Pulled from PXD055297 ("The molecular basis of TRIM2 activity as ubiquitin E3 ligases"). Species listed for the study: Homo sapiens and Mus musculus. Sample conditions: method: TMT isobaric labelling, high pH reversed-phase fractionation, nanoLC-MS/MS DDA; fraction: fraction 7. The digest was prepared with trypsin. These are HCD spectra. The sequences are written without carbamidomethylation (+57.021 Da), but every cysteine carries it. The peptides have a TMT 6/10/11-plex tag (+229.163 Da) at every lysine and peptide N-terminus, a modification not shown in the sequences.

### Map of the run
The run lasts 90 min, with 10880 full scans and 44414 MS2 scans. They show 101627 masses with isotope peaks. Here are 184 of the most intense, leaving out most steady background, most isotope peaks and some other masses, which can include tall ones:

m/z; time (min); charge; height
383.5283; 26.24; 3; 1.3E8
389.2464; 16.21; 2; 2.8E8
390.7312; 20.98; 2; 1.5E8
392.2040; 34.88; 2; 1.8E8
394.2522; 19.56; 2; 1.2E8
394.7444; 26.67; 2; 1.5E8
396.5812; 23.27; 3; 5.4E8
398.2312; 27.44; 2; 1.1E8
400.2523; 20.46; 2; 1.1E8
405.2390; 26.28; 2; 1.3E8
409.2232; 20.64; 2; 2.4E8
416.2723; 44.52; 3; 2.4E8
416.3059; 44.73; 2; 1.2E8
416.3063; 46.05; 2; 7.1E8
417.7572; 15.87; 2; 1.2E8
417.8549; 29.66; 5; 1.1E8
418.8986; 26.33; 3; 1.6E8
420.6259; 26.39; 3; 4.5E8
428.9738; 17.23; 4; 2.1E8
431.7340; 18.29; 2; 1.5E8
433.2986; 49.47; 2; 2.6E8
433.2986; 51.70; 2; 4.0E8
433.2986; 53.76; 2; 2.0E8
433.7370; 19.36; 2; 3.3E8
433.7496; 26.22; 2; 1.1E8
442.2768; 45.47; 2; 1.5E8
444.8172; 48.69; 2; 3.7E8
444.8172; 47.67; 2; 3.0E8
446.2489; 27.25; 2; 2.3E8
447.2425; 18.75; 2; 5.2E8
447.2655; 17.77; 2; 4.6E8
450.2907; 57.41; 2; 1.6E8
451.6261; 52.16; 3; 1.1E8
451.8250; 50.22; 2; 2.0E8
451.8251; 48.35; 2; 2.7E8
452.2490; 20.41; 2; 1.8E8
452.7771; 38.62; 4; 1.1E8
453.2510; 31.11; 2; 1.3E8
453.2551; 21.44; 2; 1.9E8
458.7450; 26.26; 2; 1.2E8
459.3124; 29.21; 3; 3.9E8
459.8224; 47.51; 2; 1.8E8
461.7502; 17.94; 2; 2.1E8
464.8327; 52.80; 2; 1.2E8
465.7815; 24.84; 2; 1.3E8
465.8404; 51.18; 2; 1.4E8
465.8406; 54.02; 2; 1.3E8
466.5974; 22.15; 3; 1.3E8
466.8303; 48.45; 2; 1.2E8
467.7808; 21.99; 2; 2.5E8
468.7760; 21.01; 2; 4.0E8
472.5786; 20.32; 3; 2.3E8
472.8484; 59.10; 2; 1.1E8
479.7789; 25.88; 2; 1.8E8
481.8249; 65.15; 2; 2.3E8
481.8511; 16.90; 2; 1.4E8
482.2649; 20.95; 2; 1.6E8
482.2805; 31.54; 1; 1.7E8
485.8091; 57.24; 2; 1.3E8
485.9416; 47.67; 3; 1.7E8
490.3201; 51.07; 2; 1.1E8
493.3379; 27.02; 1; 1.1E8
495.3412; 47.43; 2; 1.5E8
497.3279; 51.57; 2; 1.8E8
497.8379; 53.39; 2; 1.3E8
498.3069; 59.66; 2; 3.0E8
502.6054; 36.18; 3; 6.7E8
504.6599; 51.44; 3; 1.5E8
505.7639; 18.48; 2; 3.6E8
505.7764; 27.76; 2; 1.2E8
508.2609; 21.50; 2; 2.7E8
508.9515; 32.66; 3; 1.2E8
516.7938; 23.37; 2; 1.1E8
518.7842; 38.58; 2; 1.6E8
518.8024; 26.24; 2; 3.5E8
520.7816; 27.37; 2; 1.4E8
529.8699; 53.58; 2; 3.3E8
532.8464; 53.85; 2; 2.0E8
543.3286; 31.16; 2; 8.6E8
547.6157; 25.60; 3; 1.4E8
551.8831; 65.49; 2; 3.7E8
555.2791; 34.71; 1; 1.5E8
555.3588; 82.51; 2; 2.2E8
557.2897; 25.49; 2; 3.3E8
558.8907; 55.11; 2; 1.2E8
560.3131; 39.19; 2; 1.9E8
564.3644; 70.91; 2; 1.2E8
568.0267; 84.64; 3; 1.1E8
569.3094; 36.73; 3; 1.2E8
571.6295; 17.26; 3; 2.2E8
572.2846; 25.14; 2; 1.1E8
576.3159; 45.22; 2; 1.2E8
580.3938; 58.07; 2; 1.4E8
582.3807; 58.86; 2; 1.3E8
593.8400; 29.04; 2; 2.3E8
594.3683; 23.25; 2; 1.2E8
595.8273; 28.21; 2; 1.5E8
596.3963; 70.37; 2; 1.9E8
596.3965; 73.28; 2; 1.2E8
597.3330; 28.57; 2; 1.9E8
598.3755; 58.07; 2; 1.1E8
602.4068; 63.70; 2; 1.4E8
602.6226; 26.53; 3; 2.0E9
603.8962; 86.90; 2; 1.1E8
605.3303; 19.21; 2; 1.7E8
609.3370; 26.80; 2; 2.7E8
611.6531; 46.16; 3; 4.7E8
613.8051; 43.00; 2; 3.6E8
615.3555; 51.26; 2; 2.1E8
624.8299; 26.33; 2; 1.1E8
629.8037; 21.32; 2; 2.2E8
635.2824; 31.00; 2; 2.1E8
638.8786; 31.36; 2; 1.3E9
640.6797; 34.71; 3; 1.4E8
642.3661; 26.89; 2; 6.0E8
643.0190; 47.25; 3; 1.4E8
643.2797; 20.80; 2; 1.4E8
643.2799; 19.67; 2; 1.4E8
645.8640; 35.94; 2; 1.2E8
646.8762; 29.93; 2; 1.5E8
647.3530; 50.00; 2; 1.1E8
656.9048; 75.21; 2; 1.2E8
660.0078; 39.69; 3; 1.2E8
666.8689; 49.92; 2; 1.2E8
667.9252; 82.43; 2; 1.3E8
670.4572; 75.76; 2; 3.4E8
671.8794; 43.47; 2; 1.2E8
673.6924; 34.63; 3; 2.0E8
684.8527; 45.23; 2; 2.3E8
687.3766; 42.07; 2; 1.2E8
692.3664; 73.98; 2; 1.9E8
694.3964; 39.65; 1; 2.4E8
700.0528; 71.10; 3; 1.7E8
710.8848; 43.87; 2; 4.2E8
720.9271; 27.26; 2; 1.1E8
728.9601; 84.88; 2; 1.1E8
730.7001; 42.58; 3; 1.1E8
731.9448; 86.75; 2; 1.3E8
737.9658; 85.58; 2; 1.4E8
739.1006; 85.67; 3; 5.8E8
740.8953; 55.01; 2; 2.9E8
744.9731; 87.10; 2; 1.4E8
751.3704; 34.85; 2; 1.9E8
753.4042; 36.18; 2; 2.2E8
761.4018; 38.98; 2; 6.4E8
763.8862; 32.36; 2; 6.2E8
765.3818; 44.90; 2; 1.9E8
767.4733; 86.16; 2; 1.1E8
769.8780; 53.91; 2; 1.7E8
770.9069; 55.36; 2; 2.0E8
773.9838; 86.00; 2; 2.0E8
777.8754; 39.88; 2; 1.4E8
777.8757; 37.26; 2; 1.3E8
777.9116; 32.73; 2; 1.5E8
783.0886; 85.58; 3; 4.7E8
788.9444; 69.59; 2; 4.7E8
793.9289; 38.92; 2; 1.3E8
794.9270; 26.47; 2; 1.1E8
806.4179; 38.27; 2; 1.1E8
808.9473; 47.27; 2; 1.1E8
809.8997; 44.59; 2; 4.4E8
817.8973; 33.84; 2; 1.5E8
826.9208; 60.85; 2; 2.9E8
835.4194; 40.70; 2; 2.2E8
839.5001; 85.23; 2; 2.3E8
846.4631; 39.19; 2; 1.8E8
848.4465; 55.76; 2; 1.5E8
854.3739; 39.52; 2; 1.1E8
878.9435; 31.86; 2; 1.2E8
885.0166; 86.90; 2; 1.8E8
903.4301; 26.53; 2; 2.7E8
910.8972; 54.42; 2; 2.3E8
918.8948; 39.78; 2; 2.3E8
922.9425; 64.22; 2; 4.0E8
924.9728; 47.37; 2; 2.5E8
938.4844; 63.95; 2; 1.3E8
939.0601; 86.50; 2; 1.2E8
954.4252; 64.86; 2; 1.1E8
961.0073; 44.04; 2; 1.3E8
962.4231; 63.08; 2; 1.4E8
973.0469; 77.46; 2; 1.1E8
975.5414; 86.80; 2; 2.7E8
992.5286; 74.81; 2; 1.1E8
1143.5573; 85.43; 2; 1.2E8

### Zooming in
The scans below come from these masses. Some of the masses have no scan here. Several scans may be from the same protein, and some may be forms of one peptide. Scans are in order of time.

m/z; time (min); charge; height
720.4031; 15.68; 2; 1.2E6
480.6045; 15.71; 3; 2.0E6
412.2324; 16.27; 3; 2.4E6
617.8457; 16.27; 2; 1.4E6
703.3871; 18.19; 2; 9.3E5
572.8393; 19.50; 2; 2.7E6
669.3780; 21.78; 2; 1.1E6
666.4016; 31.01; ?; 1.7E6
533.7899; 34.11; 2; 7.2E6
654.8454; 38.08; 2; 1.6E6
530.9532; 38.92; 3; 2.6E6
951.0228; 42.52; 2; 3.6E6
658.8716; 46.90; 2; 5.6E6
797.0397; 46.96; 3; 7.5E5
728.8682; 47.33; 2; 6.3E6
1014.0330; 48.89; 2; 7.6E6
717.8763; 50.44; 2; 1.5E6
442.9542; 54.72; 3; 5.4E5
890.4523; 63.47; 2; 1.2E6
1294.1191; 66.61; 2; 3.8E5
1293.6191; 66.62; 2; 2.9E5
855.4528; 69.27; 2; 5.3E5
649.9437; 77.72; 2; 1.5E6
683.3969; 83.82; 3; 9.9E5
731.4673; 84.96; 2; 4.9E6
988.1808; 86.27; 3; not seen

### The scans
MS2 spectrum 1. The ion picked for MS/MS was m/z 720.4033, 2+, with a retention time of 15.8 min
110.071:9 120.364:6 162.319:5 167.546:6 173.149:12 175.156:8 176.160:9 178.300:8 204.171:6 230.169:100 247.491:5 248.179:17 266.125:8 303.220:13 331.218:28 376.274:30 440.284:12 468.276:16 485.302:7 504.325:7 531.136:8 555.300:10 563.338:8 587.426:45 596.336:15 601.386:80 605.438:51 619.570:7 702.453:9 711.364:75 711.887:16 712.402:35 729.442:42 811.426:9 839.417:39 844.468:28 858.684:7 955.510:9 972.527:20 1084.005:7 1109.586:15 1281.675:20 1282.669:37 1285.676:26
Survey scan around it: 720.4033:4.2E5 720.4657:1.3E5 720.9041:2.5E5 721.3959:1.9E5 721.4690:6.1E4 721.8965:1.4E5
Possible sequences:
1. THQDQPQK - 99%
Annotation:
H immonium: 110.071
cleaved tag: 230.169
HQ internal: 266.125
a(1): 303.220
b(1): 331.218
y(1): 376.274
a(2): 440.284
b(2): 468.276
y(7)^2: 555.300
b(3): 596.336
y(3): 601.386
b(4): 711.364
parent-NH3^2: 711.887
y(4): 729.442
a(5): 811.426
b(5): 839.417
y(5): 844.468
y(6)-NH3: 955.510
y(6): 972.527
y(7): 1109.586

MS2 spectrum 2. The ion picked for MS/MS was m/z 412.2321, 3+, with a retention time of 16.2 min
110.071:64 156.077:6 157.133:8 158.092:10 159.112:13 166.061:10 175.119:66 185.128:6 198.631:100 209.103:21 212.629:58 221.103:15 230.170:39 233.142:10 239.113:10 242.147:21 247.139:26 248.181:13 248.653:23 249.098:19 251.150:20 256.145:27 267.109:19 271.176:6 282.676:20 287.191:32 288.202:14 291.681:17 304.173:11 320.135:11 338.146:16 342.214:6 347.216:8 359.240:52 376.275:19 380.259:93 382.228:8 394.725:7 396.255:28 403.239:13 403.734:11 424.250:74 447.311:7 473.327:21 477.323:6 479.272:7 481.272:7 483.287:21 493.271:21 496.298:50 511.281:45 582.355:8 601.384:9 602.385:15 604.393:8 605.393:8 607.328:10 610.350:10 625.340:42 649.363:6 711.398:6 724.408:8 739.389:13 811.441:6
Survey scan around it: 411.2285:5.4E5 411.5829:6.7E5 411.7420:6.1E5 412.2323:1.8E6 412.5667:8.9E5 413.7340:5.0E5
Possible sequences:
1. GHSVEHALR - 99%
Annotation:
H immonium: 110.071
AL-CO internal: 157.133
y(1)-NH3: 158.092
y(1): 175.119
AL internal: 185.128
HA internal: 209.103
b(2)^2: 212.629
cleaved tag: 230.170
EH-CO internal: 239.113
b(3)-H2O^2: 247.139
y(4)^2: 248.653
EH-H2O internal: 249.098
b(3)^2: 256.145
EH internal: 267.109
y(2)-NH3: 271.176
b(1): 287.191
y(2): 288.202
EHA-H2O internal: 320.135
EHA internal: 338.146
y(3)-NH3: 342.214
y(3): 359.240
a(2): 396.255
b(2): 424.250
y(4)-NH3: 479.272
a(3): 483.287
b(3)-H2O: 493.271
y(4): 496.298
b(3): 511.281
a(4): 582.355
y(5)-H2O: 607.328
b(4): 610.350
y(5): 625.340
a(5): 711.398
y(6): 724.408
b(5): 739.389
y(7): 811.441

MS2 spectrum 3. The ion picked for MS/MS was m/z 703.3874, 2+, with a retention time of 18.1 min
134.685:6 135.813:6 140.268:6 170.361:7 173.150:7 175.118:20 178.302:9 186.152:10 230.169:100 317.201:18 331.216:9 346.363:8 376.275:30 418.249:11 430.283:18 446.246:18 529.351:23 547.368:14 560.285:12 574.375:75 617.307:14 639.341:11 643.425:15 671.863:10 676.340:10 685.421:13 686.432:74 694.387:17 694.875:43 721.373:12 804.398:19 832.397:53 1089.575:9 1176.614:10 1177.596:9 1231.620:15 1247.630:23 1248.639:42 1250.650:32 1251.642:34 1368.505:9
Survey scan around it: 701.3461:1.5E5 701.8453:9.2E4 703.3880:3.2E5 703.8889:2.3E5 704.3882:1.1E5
Possible sequences:
1. SENGSQPTK - 95%
Annotation:
cleaved tag: 230.169
b(1): 317.201
y(1): 376.275
a(2): 418.249
b(2): 446.246
b(3): 560.285
y(3): 574.375
b(4): 617.307
parent-H2O^2: 694.387
parent-NH3^2: 694.875
a(6): 804.398
b(6): 832.397
y(8): 1089.575

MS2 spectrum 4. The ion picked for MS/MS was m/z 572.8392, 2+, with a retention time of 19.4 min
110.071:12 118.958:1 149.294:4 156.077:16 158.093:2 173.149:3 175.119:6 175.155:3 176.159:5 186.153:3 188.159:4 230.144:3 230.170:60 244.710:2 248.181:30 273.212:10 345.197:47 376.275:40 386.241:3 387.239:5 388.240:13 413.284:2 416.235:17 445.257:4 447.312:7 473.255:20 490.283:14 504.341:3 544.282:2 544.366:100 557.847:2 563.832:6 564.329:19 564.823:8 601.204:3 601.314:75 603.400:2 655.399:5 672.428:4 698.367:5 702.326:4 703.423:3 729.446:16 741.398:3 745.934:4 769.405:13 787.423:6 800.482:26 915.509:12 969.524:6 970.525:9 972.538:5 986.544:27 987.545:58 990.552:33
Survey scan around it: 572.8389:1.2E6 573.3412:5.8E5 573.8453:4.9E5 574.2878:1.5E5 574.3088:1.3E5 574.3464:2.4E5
Possible sequences:
1. DAGQPAK - 99%
Annotation:
cleaved tag: 230.170
b(1): 345.197
y(1): 376.275
a(2): 388.240
b(2): 416.235
a(3): 445.257
y(2): 447.312
b(3): 473.255
y(3): 544.366
parent-H2O^2: 563.832
parent-NH3^2: 564.329
b(4): 601.314
y(4)-NH3: 655.399
y(4): 672.428
b(5): 698.367
y(5): 729.446
b(6): 769.405
y(6): 800.482

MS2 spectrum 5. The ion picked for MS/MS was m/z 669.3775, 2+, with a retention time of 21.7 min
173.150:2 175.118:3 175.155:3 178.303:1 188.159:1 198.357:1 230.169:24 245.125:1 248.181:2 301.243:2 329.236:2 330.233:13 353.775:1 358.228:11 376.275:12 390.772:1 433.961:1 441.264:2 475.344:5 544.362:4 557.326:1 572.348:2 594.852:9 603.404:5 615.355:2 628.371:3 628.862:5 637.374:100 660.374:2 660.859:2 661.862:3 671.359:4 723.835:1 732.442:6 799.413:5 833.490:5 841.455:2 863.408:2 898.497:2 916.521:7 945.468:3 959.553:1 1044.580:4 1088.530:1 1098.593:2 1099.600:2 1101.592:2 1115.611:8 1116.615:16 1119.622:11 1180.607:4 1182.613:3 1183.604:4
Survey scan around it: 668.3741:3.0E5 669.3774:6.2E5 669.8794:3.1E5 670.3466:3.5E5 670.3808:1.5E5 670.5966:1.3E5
Possible sequences:
1. QM(ox)TEQVK - 99%
Annotation:
cleaved tag: 230.169
a(1): 330.233
b(1): 358.228
y(1): 376.275
b(2)-CH4SO: 441.264
y(2): 475.344
y(3): 603.404
parent-CH4SO^2: 637.374
parent-H2O^2: 660.374
parent-NH3^2: 660.859
b(4)-CH4SO: 671.359
y(4): 732.442
b(5)-CH4SO: 799.413
y(5): 833.490
b(5): 863.408
y(6)-CH4SO: 916.521

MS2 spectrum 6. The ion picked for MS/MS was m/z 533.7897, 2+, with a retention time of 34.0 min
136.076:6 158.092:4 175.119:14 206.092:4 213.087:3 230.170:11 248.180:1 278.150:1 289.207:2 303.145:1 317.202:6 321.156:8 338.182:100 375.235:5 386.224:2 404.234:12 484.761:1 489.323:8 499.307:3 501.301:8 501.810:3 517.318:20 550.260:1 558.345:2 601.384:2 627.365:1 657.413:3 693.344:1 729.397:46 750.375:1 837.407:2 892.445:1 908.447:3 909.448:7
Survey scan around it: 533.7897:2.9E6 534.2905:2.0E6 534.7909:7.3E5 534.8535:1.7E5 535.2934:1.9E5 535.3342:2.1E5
Possible sequences:
1. SSLPDYR - 95%
Annotation:
Y immonium: 136.076
y(1)-NH3: 158.092
y(1): 175.119
PD internal: 213.087
cleaved tag: 230.170
a(1): 289.207
b(1): 317.202
y(2)-NH3: 321.156
y(2): 338.182
b(2)-H2O: 386.224
b(2): 404.234
a(3): 489.323
b(3)-H2O: 499.307
b(3): 517.318
y(4): 550.260
b(5): 729.397
y(6): 750.375

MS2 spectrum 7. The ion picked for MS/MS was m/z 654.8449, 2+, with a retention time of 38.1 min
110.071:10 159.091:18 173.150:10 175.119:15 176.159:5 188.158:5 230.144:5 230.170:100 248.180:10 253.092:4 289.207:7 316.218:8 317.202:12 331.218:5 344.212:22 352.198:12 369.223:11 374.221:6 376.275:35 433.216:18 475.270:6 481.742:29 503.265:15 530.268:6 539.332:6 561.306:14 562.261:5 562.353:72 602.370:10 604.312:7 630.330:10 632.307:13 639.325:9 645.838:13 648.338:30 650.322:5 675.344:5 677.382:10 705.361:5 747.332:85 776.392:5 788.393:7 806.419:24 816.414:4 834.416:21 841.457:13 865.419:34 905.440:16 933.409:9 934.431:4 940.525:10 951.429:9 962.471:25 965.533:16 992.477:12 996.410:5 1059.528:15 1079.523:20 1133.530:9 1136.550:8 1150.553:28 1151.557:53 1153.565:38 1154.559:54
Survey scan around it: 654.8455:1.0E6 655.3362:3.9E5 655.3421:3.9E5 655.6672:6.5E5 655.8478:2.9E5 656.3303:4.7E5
Possible sequences:
1. SGEEDWK - 99%
Annotation:
W immonium: 159.091
cleaved tag: 230.170
a(1): 289.207
b(1): 317.202
b(2): 374.221
y(1): 376.275
a(3): 475.270
b(3): 503.265
y(2): 562.353
a(4): 604.312
b(4): 632.307
parent-H2O^2: 645.838
y(3): 677.382
b(5): 747.332
y(4): 806.419
b(6): 933.409
y(6): 992.477
Likely co-fragmented peptide: TTESWAPPPENVNHR/3 at m/z 655.33, with y(1) 175.119, b(3) 561.306, b(4) 648.338, b(5) 834.416, y(7) 865.419, y(8) 962.471, y(9) 1059.528

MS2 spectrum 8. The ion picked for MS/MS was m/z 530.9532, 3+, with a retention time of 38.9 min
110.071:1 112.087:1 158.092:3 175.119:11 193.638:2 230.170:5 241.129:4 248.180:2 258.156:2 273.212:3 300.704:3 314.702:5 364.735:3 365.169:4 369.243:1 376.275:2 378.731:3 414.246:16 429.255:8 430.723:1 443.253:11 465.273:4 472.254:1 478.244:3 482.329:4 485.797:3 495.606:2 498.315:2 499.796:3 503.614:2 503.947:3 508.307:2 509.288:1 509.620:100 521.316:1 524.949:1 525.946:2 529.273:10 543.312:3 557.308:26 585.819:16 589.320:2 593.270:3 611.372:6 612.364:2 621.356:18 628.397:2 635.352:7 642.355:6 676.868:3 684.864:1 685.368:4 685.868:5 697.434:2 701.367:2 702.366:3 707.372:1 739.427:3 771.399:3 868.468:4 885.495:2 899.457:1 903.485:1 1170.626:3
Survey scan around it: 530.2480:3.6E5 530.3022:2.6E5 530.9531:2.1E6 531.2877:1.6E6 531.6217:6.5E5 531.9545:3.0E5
Possible sequences:
1. RLEQEIDGVM(ox)R - 99%
Annotation:
R-NH3 immonium: 112.087
y(1)-NH3: 158.092
y(1): 175.119
b(1)^2: 193.638
cleaved tag: 230.170
y(2)-CH4SO: 258.156
b(3)^2: 314.702
b(4)^2: 378.731
y(4)-CH4SO: 414.246
b(5)^2: 443.253
y(4): 478.244
b(2)-NH3: 482.329
b(6)^2: 499.796
parent-CH4SO^3: 509.620
parent-H2O^3: 524.949
y(5)-CH4SO: 529.273
b(7)^2: 557.308
b(8)^2: 585.819
y(5): 593.270
b(3)-NH3: 611.372
b(3): 628.397
b(9)^2: 635.352
y(6)-CH4SO: 642.355
b(4)-NH3: 739.427
y(7)-CH4SO: 771.399
b(5)-NH3: 868.468
b(5): 885.495
y(8)-CH4SO: 899.457
b(8): 1170.626

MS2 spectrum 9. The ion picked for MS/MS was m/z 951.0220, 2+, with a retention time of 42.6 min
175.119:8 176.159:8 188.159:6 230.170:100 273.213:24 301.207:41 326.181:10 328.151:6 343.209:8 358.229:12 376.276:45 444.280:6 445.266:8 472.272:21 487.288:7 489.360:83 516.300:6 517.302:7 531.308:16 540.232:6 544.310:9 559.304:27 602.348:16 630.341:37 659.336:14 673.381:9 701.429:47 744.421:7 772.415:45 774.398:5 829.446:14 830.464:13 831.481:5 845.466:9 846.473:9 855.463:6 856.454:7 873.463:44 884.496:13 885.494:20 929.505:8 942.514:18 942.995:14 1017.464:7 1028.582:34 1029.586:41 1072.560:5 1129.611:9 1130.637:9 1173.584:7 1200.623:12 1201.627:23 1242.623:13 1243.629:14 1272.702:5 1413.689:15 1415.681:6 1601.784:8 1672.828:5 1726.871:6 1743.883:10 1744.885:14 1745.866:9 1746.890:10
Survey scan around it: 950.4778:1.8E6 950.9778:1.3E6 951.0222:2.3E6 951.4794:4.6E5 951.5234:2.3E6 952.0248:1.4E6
Possible sequences:
1. AGNSAAATPTEPDLK - 99%
Annotation:
cleaved tag: 230.170
a(1): 273.213
b(1): 301.207
PTE internal: 328.151
b(2): 358.229
y(1): 376.276
a(3): 444.280
b(3): 472.272
y(2): 489.360
a(4): 531.308
PTEPD internal: 540.232
b(4): 559.304
a(5): 602.348
b(5): 630.341
a(7): 744.421
b(7): 772.415
a(8): 845.466
a(8)+i: 846.473
b(8): 873.463
parent-NH3^2: 942.514
y(7): 1028.582
y(7)+i: 1029.586

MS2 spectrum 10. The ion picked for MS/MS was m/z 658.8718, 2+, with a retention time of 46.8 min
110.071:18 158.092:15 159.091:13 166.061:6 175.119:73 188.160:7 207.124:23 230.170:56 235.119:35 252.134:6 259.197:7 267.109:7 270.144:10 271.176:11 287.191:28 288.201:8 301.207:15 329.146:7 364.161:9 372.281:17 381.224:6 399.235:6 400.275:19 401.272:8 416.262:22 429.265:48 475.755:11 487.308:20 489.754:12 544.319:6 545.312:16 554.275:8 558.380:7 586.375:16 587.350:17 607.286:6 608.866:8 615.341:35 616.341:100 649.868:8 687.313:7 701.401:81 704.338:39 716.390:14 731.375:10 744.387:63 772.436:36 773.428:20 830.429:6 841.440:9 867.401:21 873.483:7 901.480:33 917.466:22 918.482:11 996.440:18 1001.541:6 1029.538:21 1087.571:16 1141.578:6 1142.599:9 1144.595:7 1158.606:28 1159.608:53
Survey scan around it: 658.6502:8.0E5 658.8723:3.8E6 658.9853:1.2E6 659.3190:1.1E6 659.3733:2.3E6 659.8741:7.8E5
Possible sequences:
1. GISVDAEQIR - 99%
Annotation:
y(1)-NH3: 158.092
y(1): 175.119
cleaved tag: 230.170
a(1): 259.197
y(2)-NH3: 271.176
b(1): 287.191
y(2): 288.201
AEQ internal: 329.146
a(2): 372.281
y(3)-NH3: 399.235
b(2): 400.275
y(3): 416.262
b(3): 487.308
a(4): 558.380
b(4): 586.375
y(5): 616.341
parent-H2O^2: 649.868
b(5): 701.401
y(6): 731.375
b(6): 772.436
y(7): 830.429
a(7): 873.483
b(7): 901.480
y(8): 917.466
a(8): 1001.541
b(8): 1029.538
Likely co-fragmented peptide: AQWEPHEYPATMER/3 at m/z 658.65, with b(2) 429.265, y(5) 607.286, b(3) 615.341, y(6) 704.338, b(4) 744.387, b(5) 841.440, y(7) 867.401, y(8) 996.440

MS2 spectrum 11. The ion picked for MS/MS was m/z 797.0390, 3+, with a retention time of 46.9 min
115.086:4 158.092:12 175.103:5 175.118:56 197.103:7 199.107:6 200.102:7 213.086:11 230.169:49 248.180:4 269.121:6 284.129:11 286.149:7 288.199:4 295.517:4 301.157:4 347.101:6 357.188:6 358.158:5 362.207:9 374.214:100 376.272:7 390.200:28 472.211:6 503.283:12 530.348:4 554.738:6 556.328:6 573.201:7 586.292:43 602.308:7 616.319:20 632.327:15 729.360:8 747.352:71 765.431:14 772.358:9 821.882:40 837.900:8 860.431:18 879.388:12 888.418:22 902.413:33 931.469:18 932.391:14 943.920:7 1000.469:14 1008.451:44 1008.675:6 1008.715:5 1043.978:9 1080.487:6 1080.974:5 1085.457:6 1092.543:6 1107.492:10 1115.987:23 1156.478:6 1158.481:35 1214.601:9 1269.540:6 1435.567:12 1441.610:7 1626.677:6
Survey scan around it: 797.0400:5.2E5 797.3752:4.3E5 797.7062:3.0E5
Possible sequences:
1. CLEDLASGRPECGEPDAQR - 99%
Annotation:
y(1)-NH3: 158.092
y(1): 175.118
AQ internal: 200.102
PD internal: 213.086
cleaved tag: 230.169
y(2)-NH3: 286.149
ECG internal: 347.101
y(3)-NH3: 357.188
LED internal: 358.158
a(1): 362.207
y(3): 374.214
b(1): 390.200
y(4)-NH3: 472.211
b(2): 503.283
y(5): 586.292
b(9)^2: 616.319
b(3): 632.327
b(11)^2: 729.360
b(4): 747.352
y(7): 772.358
y(15)^2: 821.882
b(13)^2: 837.900
b(5): 860.431
y(16)^2: 879.388
b(14)^2: 902.413
b(6): 931.469
y(8): 932.391
y(17)^2: 943.920
y(18)^2: 1000.469
b(16)^2: 1008.451
b(17)^2: 1043.978
y(10): 1158.481
b(9)-NH3: 1214.601
y(13)-NH3: 1441.610

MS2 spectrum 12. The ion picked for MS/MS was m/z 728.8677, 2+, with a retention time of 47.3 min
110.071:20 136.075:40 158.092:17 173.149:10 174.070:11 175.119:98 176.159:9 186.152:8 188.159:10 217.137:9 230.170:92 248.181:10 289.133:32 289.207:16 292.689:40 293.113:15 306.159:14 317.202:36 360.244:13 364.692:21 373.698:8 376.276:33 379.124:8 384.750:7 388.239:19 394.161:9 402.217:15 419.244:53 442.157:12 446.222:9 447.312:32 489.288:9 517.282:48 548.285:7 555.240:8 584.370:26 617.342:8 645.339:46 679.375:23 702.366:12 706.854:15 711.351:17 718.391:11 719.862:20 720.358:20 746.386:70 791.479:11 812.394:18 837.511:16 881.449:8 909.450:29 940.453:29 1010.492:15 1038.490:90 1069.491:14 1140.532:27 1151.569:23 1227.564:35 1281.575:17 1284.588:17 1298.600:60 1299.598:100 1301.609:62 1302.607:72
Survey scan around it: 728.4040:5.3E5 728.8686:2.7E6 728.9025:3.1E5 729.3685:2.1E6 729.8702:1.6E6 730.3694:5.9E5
Possible sequences:
1. SAEQTYELMR - 99%
Annotation:
Y immonium: 136.075
y(1)-NH3: 158.092
y(1): 175.119
cleaved tag: 230.170
y(2)-NH3: 289.133
a(1): 289.207
YE internal: 293.113
y(2): 306.159
b(1): 317.202
a(2): 360.244
b(2): 388.239
TYE internal: 394.161
y(3)-NH3: 402.217
y(3): 419.244
a(3): 489.288
b(3): 517.282
y(4): 548.285
a(4): 617.342
b(4): 645.339
y(5): 711.351
a(5): 718.391
parent-H2O^2: 719.862
parent-NH3^2: 720.358
b(5): 746.386
y(6): 812.394
a(6): 881.449
b(6): 909.450
y(7): 940.453
a(7): 1010.492
b(7): 1038.490
y(8): 1069.491
y(9): 1140.532
b(8): 1151.569

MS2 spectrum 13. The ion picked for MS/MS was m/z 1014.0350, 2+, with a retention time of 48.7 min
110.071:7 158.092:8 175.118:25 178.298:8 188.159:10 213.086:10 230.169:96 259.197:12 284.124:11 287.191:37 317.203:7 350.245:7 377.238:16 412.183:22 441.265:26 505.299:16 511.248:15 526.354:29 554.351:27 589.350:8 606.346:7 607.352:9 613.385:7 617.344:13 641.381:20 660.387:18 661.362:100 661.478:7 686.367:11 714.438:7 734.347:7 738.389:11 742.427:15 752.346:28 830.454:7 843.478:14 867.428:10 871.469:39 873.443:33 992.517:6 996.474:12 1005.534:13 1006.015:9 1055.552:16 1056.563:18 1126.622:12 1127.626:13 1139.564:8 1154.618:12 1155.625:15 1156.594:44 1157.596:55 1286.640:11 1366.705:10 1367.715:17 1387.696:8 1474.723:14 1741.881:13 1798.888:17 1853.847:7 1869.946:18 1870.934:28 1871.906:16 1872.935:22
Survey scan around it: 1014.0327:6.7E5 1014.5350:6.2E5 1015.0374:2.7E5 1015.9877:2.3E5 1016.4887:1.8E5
Possible sequences:
1. GPGLSTEPSVPDAQVSTR - 99%
Annotation:
y(1)-NH3: 158.092
y(1): 175.118
cleaved tag: 230.169
a(1): 259.197
PDA internal: 284.124
b(1): 287.191
PDAQ internal: 412.183
b(3): 441.265
PDAQV internal: 511.248
a(4): 526.354
b(4): 554.351
a(5): 613.385
b(5): 641.381
y(6): 661.362
a(6): 714.438
b(6): 742.427
a(7): 843.478
b(7): 871.469
y(8): 873.443
b(9): 1055.552
b(9)+i: 1056.563
a(10): 1126.622
a(10)+i: 1127.626
y(11)-NH3: 1139.564
b(10): 1154.618
b(10)+i: 1155.625
y(11): 1156.594
y(11)+i: 1157.596
b(12): 1366.705

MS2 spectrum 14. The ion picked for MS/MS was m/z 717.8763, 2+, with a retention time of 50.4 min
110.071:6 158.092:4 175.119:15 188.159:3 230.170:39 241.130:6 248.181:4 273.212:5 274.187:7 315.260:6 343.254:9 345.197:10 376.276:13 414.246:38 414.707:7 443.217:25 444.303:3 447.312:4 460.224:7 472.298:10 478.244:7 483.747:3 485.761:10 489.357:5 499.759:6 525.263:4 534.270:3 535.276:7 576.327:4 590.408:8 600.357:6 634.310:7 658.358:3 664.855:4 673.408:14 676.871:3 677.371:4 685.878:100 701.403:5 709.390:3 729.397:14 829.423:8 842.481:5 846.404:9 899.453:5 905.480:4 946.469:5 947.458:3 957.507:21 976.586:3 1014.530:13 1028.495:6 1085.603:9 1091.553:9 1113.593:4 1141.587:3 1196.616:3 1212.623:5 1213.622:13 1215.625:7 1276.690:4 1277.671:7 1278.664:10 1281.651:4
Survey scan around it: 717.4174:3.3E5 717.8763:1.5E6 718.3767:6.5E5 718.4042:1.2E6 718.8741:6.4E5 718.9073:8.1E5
Against scan 8, the neutral mass is about 156.10 Da lighter. Shared peaks include that scan's y(1) and y(4). Moved by the same mass: that scan's b(3) to 472.298 (b(2) here), b(5) to 729.397 (b(4) here), b(8) to 1014.530 (b(7) here).
Possible sequences:
1. LEQEIDGVM(ox)R - 99%
Annotation:
y(1)-NH3: 158.092
y(1): 175.119
cleaved tag: 230.170
a(1): 315.260
b(1): 343.254
y(4)-CH4SO: 414.246
a(2): 444.303
b(2): 472.298
y(4): 478.244
b(3): 600.357
parent-CH4SO^2: 685.878
a(4): 701.403
b(4): 729.397
b(5): 842.481
y(8)-CH4SO: 899.453
b(6): 957.507
b(7): 1014.530
y(9)-CH4SO: 1028.495
a(8): 1085.603
b(8): 1113.593

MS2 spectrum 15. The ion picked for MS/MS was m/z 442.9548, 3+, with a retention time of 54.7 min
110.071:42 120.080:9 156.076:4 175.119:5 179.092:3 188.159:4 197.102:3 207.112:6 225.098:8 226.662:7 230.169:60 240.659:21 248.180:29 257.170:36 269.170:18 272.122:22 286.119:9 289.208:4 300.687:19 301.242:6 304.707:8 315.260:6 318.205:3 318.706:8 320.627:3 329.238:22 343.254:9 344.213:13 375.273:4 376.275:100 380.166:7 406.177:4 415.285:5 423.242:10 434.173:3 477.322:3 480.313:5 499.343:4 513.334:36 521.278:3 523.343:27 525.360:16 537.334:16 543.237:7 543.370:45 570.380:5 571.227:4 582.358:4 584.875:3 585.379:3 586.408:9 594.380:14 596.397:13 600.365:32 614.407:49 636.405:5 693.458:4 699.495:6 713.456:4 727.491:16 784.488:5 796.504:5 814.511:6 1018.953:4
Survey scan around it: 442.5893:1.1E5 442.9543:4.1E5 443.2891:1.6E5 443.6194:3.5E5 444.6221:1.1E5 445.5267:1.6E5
Possible sequences:
1. VLTALSHK - 99%
Annotation:
H immonium: 110.071
SH-CO internal: 197.102
SH internal: 225.098
cleaved tag: 230.169
y(2)^2: 257.170
y(3)^2: 300.687
a(1): 301.242
b(1): 329.238
y(1): 376.275
y(2): 513.334
b(3)-H2O: 525.360
b(3): 543.370
y(3)-H2O: 582.358
a(4): 586.408
b(4)-H2O: 596.397
y(3): 600.365
b(4): 614.407
a(5): 699.495
y(4): 713.456
b(5): 727.491
y(5): 784.488
b(6)-H2O: 796.504

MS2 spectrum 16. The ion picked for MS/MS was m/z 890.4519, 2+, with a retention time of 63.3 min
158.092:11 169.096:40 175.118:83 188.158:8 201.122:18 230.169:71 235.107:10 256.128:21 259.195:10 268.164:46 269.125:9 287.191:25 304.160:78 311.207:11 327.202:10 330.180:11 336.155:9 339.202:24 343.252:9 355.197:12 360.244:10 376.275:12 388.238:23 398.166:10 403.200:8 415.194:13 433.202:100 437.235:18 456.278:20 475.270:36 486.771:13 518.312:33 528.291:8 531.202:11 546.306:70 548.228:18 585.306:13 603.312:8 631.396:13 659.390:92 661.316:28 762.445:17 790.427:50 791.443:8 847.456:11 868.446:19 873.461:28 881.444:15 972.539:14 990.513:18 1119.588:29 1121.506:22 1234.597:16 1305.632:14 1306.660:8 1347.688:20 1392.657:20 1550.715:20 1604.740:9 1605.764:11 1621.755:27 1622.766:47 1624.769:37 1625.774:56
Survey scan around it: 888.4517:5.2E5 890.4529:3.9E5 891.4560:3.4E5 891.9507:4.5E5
Possible sequences:
1. GTSALMTVELDEER - 99%
Annotation:
y(1)-NH3: 158.092
y(1): 175.118
TV internal: 201.122
cleaved tag: 230.169
a(1): 259.195
b(1): 287.191
y(2): 304.160
a(2): 360.244
b(2): 388.238
SALM internal: 403.200
y(3)-H2O: 415.194
y(3): 433.202
b(3): 475.270
a(4): 518.312
b(4)-H2O: 528.291
y(4)-NH3: 531.202
b(4): 546.306
y(4): 548.228
a(5): 631.396
b(5): 659.390
y(5): 661.316
b(6): 790.427
b(7)-H2O: 873.461
parent-H2O^2: 881.444
b(8)-H2O: 972.539
b(9): 1119.588
y(9): 1121.506
y(10): 1234.597
y(11): 1305.632
b(11): 1347.688
y(12): 1392.657

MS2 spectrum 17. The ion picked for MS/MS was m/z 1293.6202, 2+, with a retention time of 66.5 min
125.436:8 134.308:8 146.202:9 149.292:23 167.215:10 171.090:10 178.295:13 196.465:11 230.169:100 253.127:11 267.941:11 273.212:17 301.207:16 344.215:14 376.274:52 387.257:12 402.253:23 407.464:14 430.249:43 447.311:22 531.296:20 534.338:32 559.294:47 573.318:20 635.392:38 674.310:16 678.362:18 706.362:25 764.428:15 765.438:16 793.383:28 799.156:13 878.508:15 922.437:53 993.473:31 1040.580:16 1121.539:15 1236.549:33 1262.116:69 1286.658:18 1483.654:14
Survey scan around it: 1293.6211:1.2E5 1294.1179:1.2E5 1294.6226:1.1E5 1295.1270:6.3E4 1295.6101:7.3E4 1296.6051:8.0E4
Possible sequences:
1. AEEFSEAQDM(ox)YYLETSAK - 99%
Annotation:
cleaved tag: 230.169
a(1): 273.212
b(1): 301.207
y(1): 376.274
a(2): 402.253
b(2): 430.249
y(2): 447.311
a(3): 531.296
y(3): 534.338
b(3): 559.294
y(4): 635.392
a(4): 678.362
b(4): 706.362
y(5): 764.428
b(5): 793.383
b(6): 922.437
b(7): 993.473
y(7): 1040.580
b(8): 1121.539
b(9): 1236.549

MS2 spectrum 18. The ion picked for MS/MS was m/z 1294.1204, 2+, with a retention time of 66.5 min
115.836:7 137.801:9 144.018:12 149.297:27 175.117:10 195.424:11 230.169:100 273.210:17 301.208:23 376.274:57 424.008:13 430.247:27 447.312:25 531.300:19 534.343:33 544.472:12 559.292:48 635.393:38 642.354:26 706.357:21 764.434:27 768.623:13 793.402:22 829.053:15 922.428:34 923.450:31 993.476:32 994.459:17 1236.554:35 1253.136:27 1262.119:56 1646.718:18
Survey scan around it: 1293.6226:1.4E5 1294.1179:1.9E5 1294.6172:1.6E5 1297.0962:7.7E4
Possible sequences:
1. AEEFSEAQDM(ox)YYLETSAK with an M+1 precursor - 99%
Annotation:
cleaved tag: 230.169
a(1): 273.210
b(1): 301.208
y(1): 376.274
b(2): 430.247
y(2): 447.312
a(3): 531.300
y(3): 534.343
b(3): 559.292
y(4): 635.393
b(4): 706.357
y(5): 764.434
b(5): 793.402
b(6): 922.428
b(7): 993.476
b(9): 1236.554

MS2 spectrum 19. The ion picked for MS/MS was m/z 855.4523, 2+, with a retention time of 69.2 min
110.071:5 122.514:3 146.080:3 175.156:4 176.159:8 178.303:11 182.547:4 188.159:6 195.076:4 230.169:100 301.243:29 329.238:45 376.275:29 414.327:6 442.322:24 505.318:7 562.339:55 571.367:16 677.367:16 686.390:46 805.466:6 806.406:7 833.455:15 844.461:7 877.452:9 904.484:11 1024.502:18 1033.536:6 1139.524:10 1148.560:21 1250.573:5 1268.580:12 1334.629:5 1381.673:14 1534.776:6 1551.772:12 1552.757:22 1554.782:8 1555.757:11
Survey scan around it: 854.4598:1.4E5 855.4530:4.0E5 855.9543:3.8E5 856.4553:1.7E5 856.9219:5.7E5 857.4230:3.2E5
Possible sequences:
1. VLEDFAEDGEK - 99%
Annotation:
cleaved tag: 230.169
a(1): 301.243
b(1): 329.238
y(1): 376.275
a(2): 414.327
b(2): 442.322
y(2): 505.318
y(3): 562.339
b(3): 571.367
y(4): 677.367
b(4): 686.390
a(5): 805.466
y(5): 806.406
b(5): 833.455
y(6): 877.452
b(6): 904.484
y(7): 1024.502
b(7): 1033.536
y(8): 1139.524
b(8): 1148.560
y(9)-H2O: 1250.573
y(9): 1268.580
b(10): 1334.629
y(10): 1381.673

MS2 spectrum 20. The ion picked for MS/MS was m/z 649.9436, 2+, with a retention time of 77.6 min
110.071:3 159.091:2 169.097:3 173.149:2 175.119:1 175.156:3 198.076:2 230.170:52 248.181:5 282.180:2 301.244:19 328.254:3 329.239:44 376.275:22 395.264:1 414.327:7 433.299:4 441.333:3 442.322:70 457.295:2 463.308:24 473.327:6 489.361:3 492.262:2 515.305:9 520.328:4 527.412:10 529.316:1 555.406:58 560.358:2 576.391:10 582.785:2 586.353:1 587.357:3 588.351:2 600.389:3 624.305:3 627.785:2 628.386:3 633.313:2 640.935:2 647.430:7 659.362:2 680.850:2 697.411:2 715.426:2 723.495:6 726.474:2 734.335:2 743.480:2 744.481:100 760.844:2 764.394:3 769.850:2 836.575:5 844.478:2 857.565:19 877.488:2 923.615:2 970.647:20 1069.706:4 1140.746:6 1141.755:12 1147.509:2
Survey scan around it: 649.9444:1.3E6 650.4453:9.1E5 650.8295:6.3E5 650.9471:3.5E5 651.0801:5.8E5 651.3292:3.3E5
Possible sequences:
1. VLLPAISK - 99%
Annotation:
PA internal: 169.097
cleaved tag: 230.170
LPA internal: 282.180
a(1): 301.244
b(1): 329.239
y(1): 376.275
LLPA internal: 395.264
a(2): 414.327
b(2): 442.322
y(2): 463.308
a(3): 527.412
b(3): 555.406
y(3): 576.391
parent-H2O^2: 640.935
y(4): 647.430
b(5): 723.495
y(5)-H2O: 726.474
y(5): 744.481
b(6): 836.575
y(6): 857.565
b(7): 923.615
y(7): 970.647

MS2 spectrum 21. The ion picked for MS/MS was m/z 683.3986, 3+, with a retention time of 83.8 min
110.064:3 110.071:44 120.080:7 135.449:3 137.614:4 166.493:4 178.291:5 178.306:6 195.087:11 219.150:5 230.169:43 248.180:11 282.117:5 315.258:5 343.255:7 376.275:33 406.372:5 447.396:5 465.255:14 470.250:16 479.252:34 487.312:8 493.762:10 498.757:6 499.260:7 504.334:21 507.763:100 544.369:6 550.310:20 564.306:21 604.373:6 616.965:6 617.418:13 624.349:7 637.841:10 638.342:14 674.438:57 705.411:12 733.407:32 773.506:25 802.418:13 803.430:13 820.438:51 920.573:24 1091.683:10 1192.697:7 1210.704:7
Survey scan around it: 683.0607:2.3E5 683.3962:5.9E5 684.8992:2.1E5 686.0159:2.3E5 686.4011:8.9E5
Possible sequences:
1. LFNESHGIFVGLQK with an M+1 precursor - 99%
Annotation:
H immonium: 110.071
F immonium: 120.080
HG internal: 195.087
cleaved tag: 230.169
SHG internal: 282.117
a(1): 315.258
b(1): 343.255
y(1): 376.275
b(6)-H2O^2: 470.250
b(6)^2: 479.252
y(2)-NH3: 487.312
b(7)-H2O^2: 498.757
b(7)-H2O^2+i: 499.260
y(2): 504.334
b(7)^2: 507.763
b(8)^2: 564.306
y(3): 617.418
b(9)^2: 637.841
b(9)^2+i: 638.342
y(4): 674.438
a(4): 705.411
b(4): 733.407
y(5): 773.506
b(5): 820.438
y(6): 920.573
y(9)-NH3: 1210.704

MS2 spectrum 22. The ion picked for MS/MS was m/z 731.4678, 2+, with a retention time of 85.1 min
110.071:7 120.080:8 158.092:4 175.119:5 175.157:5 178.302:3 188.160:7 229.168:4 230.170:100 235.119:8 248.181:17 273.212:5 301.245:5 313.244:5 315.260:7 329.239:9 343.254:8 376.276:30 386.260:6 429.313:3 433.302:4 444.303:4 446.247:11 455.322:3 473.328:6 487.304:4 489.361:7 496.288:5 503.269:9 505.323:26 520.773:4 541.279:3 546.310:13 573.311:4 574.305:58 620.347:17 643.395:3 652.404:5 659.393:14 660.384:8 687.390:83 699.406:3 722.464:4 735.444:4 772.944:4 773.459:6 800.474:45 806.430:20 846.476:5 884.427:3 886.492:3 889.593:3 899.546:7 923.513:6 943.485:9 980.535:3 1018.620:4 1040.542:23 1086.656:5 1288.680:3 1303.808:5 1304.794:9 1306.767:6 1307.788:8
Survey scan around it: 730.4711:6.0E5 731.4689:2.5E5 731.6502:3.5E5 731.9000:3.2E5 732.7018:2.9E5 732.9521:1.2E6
Possible sequences:
1. ITESLSLLK - 55%
2. ITESLSILK - 30%
These differ only by I and L, which have the same mass.
Annotation for the first candidate:
cleaved tag: 230.170
a(1): 315.260
b(1): 343.254
y(1): 376.276
b(2): 444.303
y(2): 489.361
b(4): 660.384
parent-H2O^2: 722.464
b(5): 773.459
y(6): 889.593
b(8): 1086.656

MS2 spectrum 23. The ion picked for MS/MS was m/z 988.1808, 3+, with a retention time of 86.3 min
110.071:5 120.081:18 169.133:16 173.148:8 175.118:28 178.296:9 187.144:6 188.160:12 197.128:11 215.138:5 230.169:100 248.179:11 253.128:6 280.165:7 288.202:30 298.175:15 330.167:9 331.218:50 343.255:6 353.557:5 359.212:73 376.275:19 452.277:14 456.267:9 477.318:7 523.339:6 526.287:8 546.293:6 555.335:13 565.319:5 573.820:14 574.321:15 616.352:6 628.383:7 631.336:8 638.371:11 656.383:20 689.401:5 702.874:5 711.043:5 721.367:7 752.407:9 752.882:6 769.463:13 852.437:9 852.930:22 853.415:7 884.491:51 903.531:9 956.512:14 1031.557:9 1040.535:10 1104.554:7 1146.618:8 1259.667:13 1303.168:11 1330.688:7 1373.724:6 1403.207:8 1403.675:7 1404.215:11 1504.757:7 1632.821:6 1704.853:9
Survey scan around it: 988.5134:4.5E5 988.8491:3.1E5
Possible sequences:
1. EPVTLDFLDAELEDENKEEIR - 99%
Annotation:
F immonium: 120.081
PV-CO internal: 169.133
y(1): 175.118
TL-CO internal: 187.144
PV internal: 197.128
TL internal: 215.138
cleaved tag: 230.169
PVT-H2O internal: 280.165
y(2): 288.202
PVT internal: 298.175
TLD internal: 330.167
a(1): 331.218
b(1): 359.212
y(5)^2: 452.277
b(2): 456.267
PVTLD internal: 526.287
y(4): 546.293
b(3): 555.335
y(7)^2: 573.820
y(7)^2+i: 574.321
KEE internal: 616.352
a(4): 628.383
y(8)^2: 631.336
b(4)-H2O: 638.371
b(4): 656.383
y(10)^2: 752.407
b(5): 769.463
y(12)^2: 852.437
b(6): 884.491
y(5): 903.531
b(7): 1031.557
y(7): 1146.618
b(9): 1259.667
b(10): 1330.688
y(11): 1632.821

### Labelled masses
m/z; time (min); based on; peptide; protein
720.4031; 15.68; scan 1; THQDQPQK; Cacna2d2
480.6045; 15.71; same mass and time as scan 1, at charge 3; THQDQPQK; Cacna2d2
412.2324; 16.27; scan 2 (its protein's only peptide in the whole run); GHSVEHALR; Hspa12a (rests on one peptide)
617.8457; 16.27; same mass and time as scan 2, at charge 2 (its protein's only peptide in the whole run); GHSVEHALR; Hspa12a (rests on one peptide)
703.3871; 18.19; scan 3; SENGSQPTK; Nop2
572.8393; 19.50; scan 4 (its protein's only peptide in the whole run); DAGQPAK; Brix1 (rests on one peptide)
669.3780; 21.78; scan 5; QM(ox)TEQVK; Nup85
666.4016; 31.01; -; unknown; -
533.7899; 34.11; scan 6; SSLPDYR; Heatr1
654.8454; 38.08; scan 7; SGEEDWK; Svil
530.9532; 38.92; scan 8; RLEQEIDGVM(ox)R; Cacna2d2
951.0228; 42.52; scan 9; AGNSAAATPTEPDLK; Nop2
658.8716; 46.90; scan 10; GISVDAEQIR; Heatr1
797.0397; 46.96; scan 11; CLEDLASGRPECGEPDAQR; Nup85
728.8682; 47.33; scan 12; SAEQTYELMR; Nup85
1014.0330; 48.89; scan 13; GPGLSTEPSVPDAQVSTR; Nop2
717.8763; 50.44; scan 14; LEQEIDGVM(ox)R; Cacna2d2
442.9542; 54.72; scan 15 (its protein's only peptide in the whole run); VLTALSHK; Sh2d3c (rests on one peptide)
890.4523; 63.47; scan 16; GTSALMTVELDEER; Svil
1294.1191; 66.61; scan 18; AEEFSEAQDM(ox)YYLETSAK with an M+1 precursor; Rab30
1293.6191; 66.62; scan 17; AEEFSEAQDM(ox)YYLETSAK; Rab30
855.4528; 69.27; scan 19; VLEDFAEDGEK; Opa1
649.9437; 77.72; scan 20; VLLPAISK; Heatr1
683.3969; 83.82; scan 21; LFNESHGIFVGLQK with an M+1 precursor; Nup85
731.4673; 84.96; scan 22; ITESLSLLK (I or L uncertain); Opa1 (or a close relative)
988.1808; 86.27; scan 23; EPVTLDFLDAELEDENKEEIR; Cacna2d2

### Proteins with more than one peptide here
- Scans 1, 8, 14 and 23: 4 peptides of Voltage-dependent calcium channel subunit alpha-2/delta-2 (Cacna2d2, Q6PHS9). These scans cover residues 79-89, 576-596 and 866-873 of its 1154 residues.
- Scans 3, 9 and 13: 3 peptides of 28S rRNA (cytosine-C(5))-methyltransferase (Nop2, Q922K7). These scans cover residues 581-595, 602-610 and 641-658 of its 793 residues.
- Scans 5, 11, 12 and 21: 4 peptides of Nuclear pore complex protein Nup85 (Nup85, Q8R480). These scans cover residues 71-84, 461-467 and 593-621 of its 656 residues.
- Scans 6, 10 and 20: 3 peptides of HEAT repeat-containing protein 1 (Heatr1, G3X9B1). These scans cover residues 252-258, 1153-1162 and 1820-1827 of its 2143 residues.
- Scans 7 and 16: 2 peptides of Supervillin (Svil, Q8K4L3). These scans cover residues 1094-1100 and 1783-1796 of its 2170 residues.
- Scans 19 and 22: 2 peptides of Dynamin-like GTPase OPA1, mitochondrial (Opa1, P58281). These scans cover residues 172-180 and 913-923 of its 960 residues. 1 of the peptides could also come from a close relative.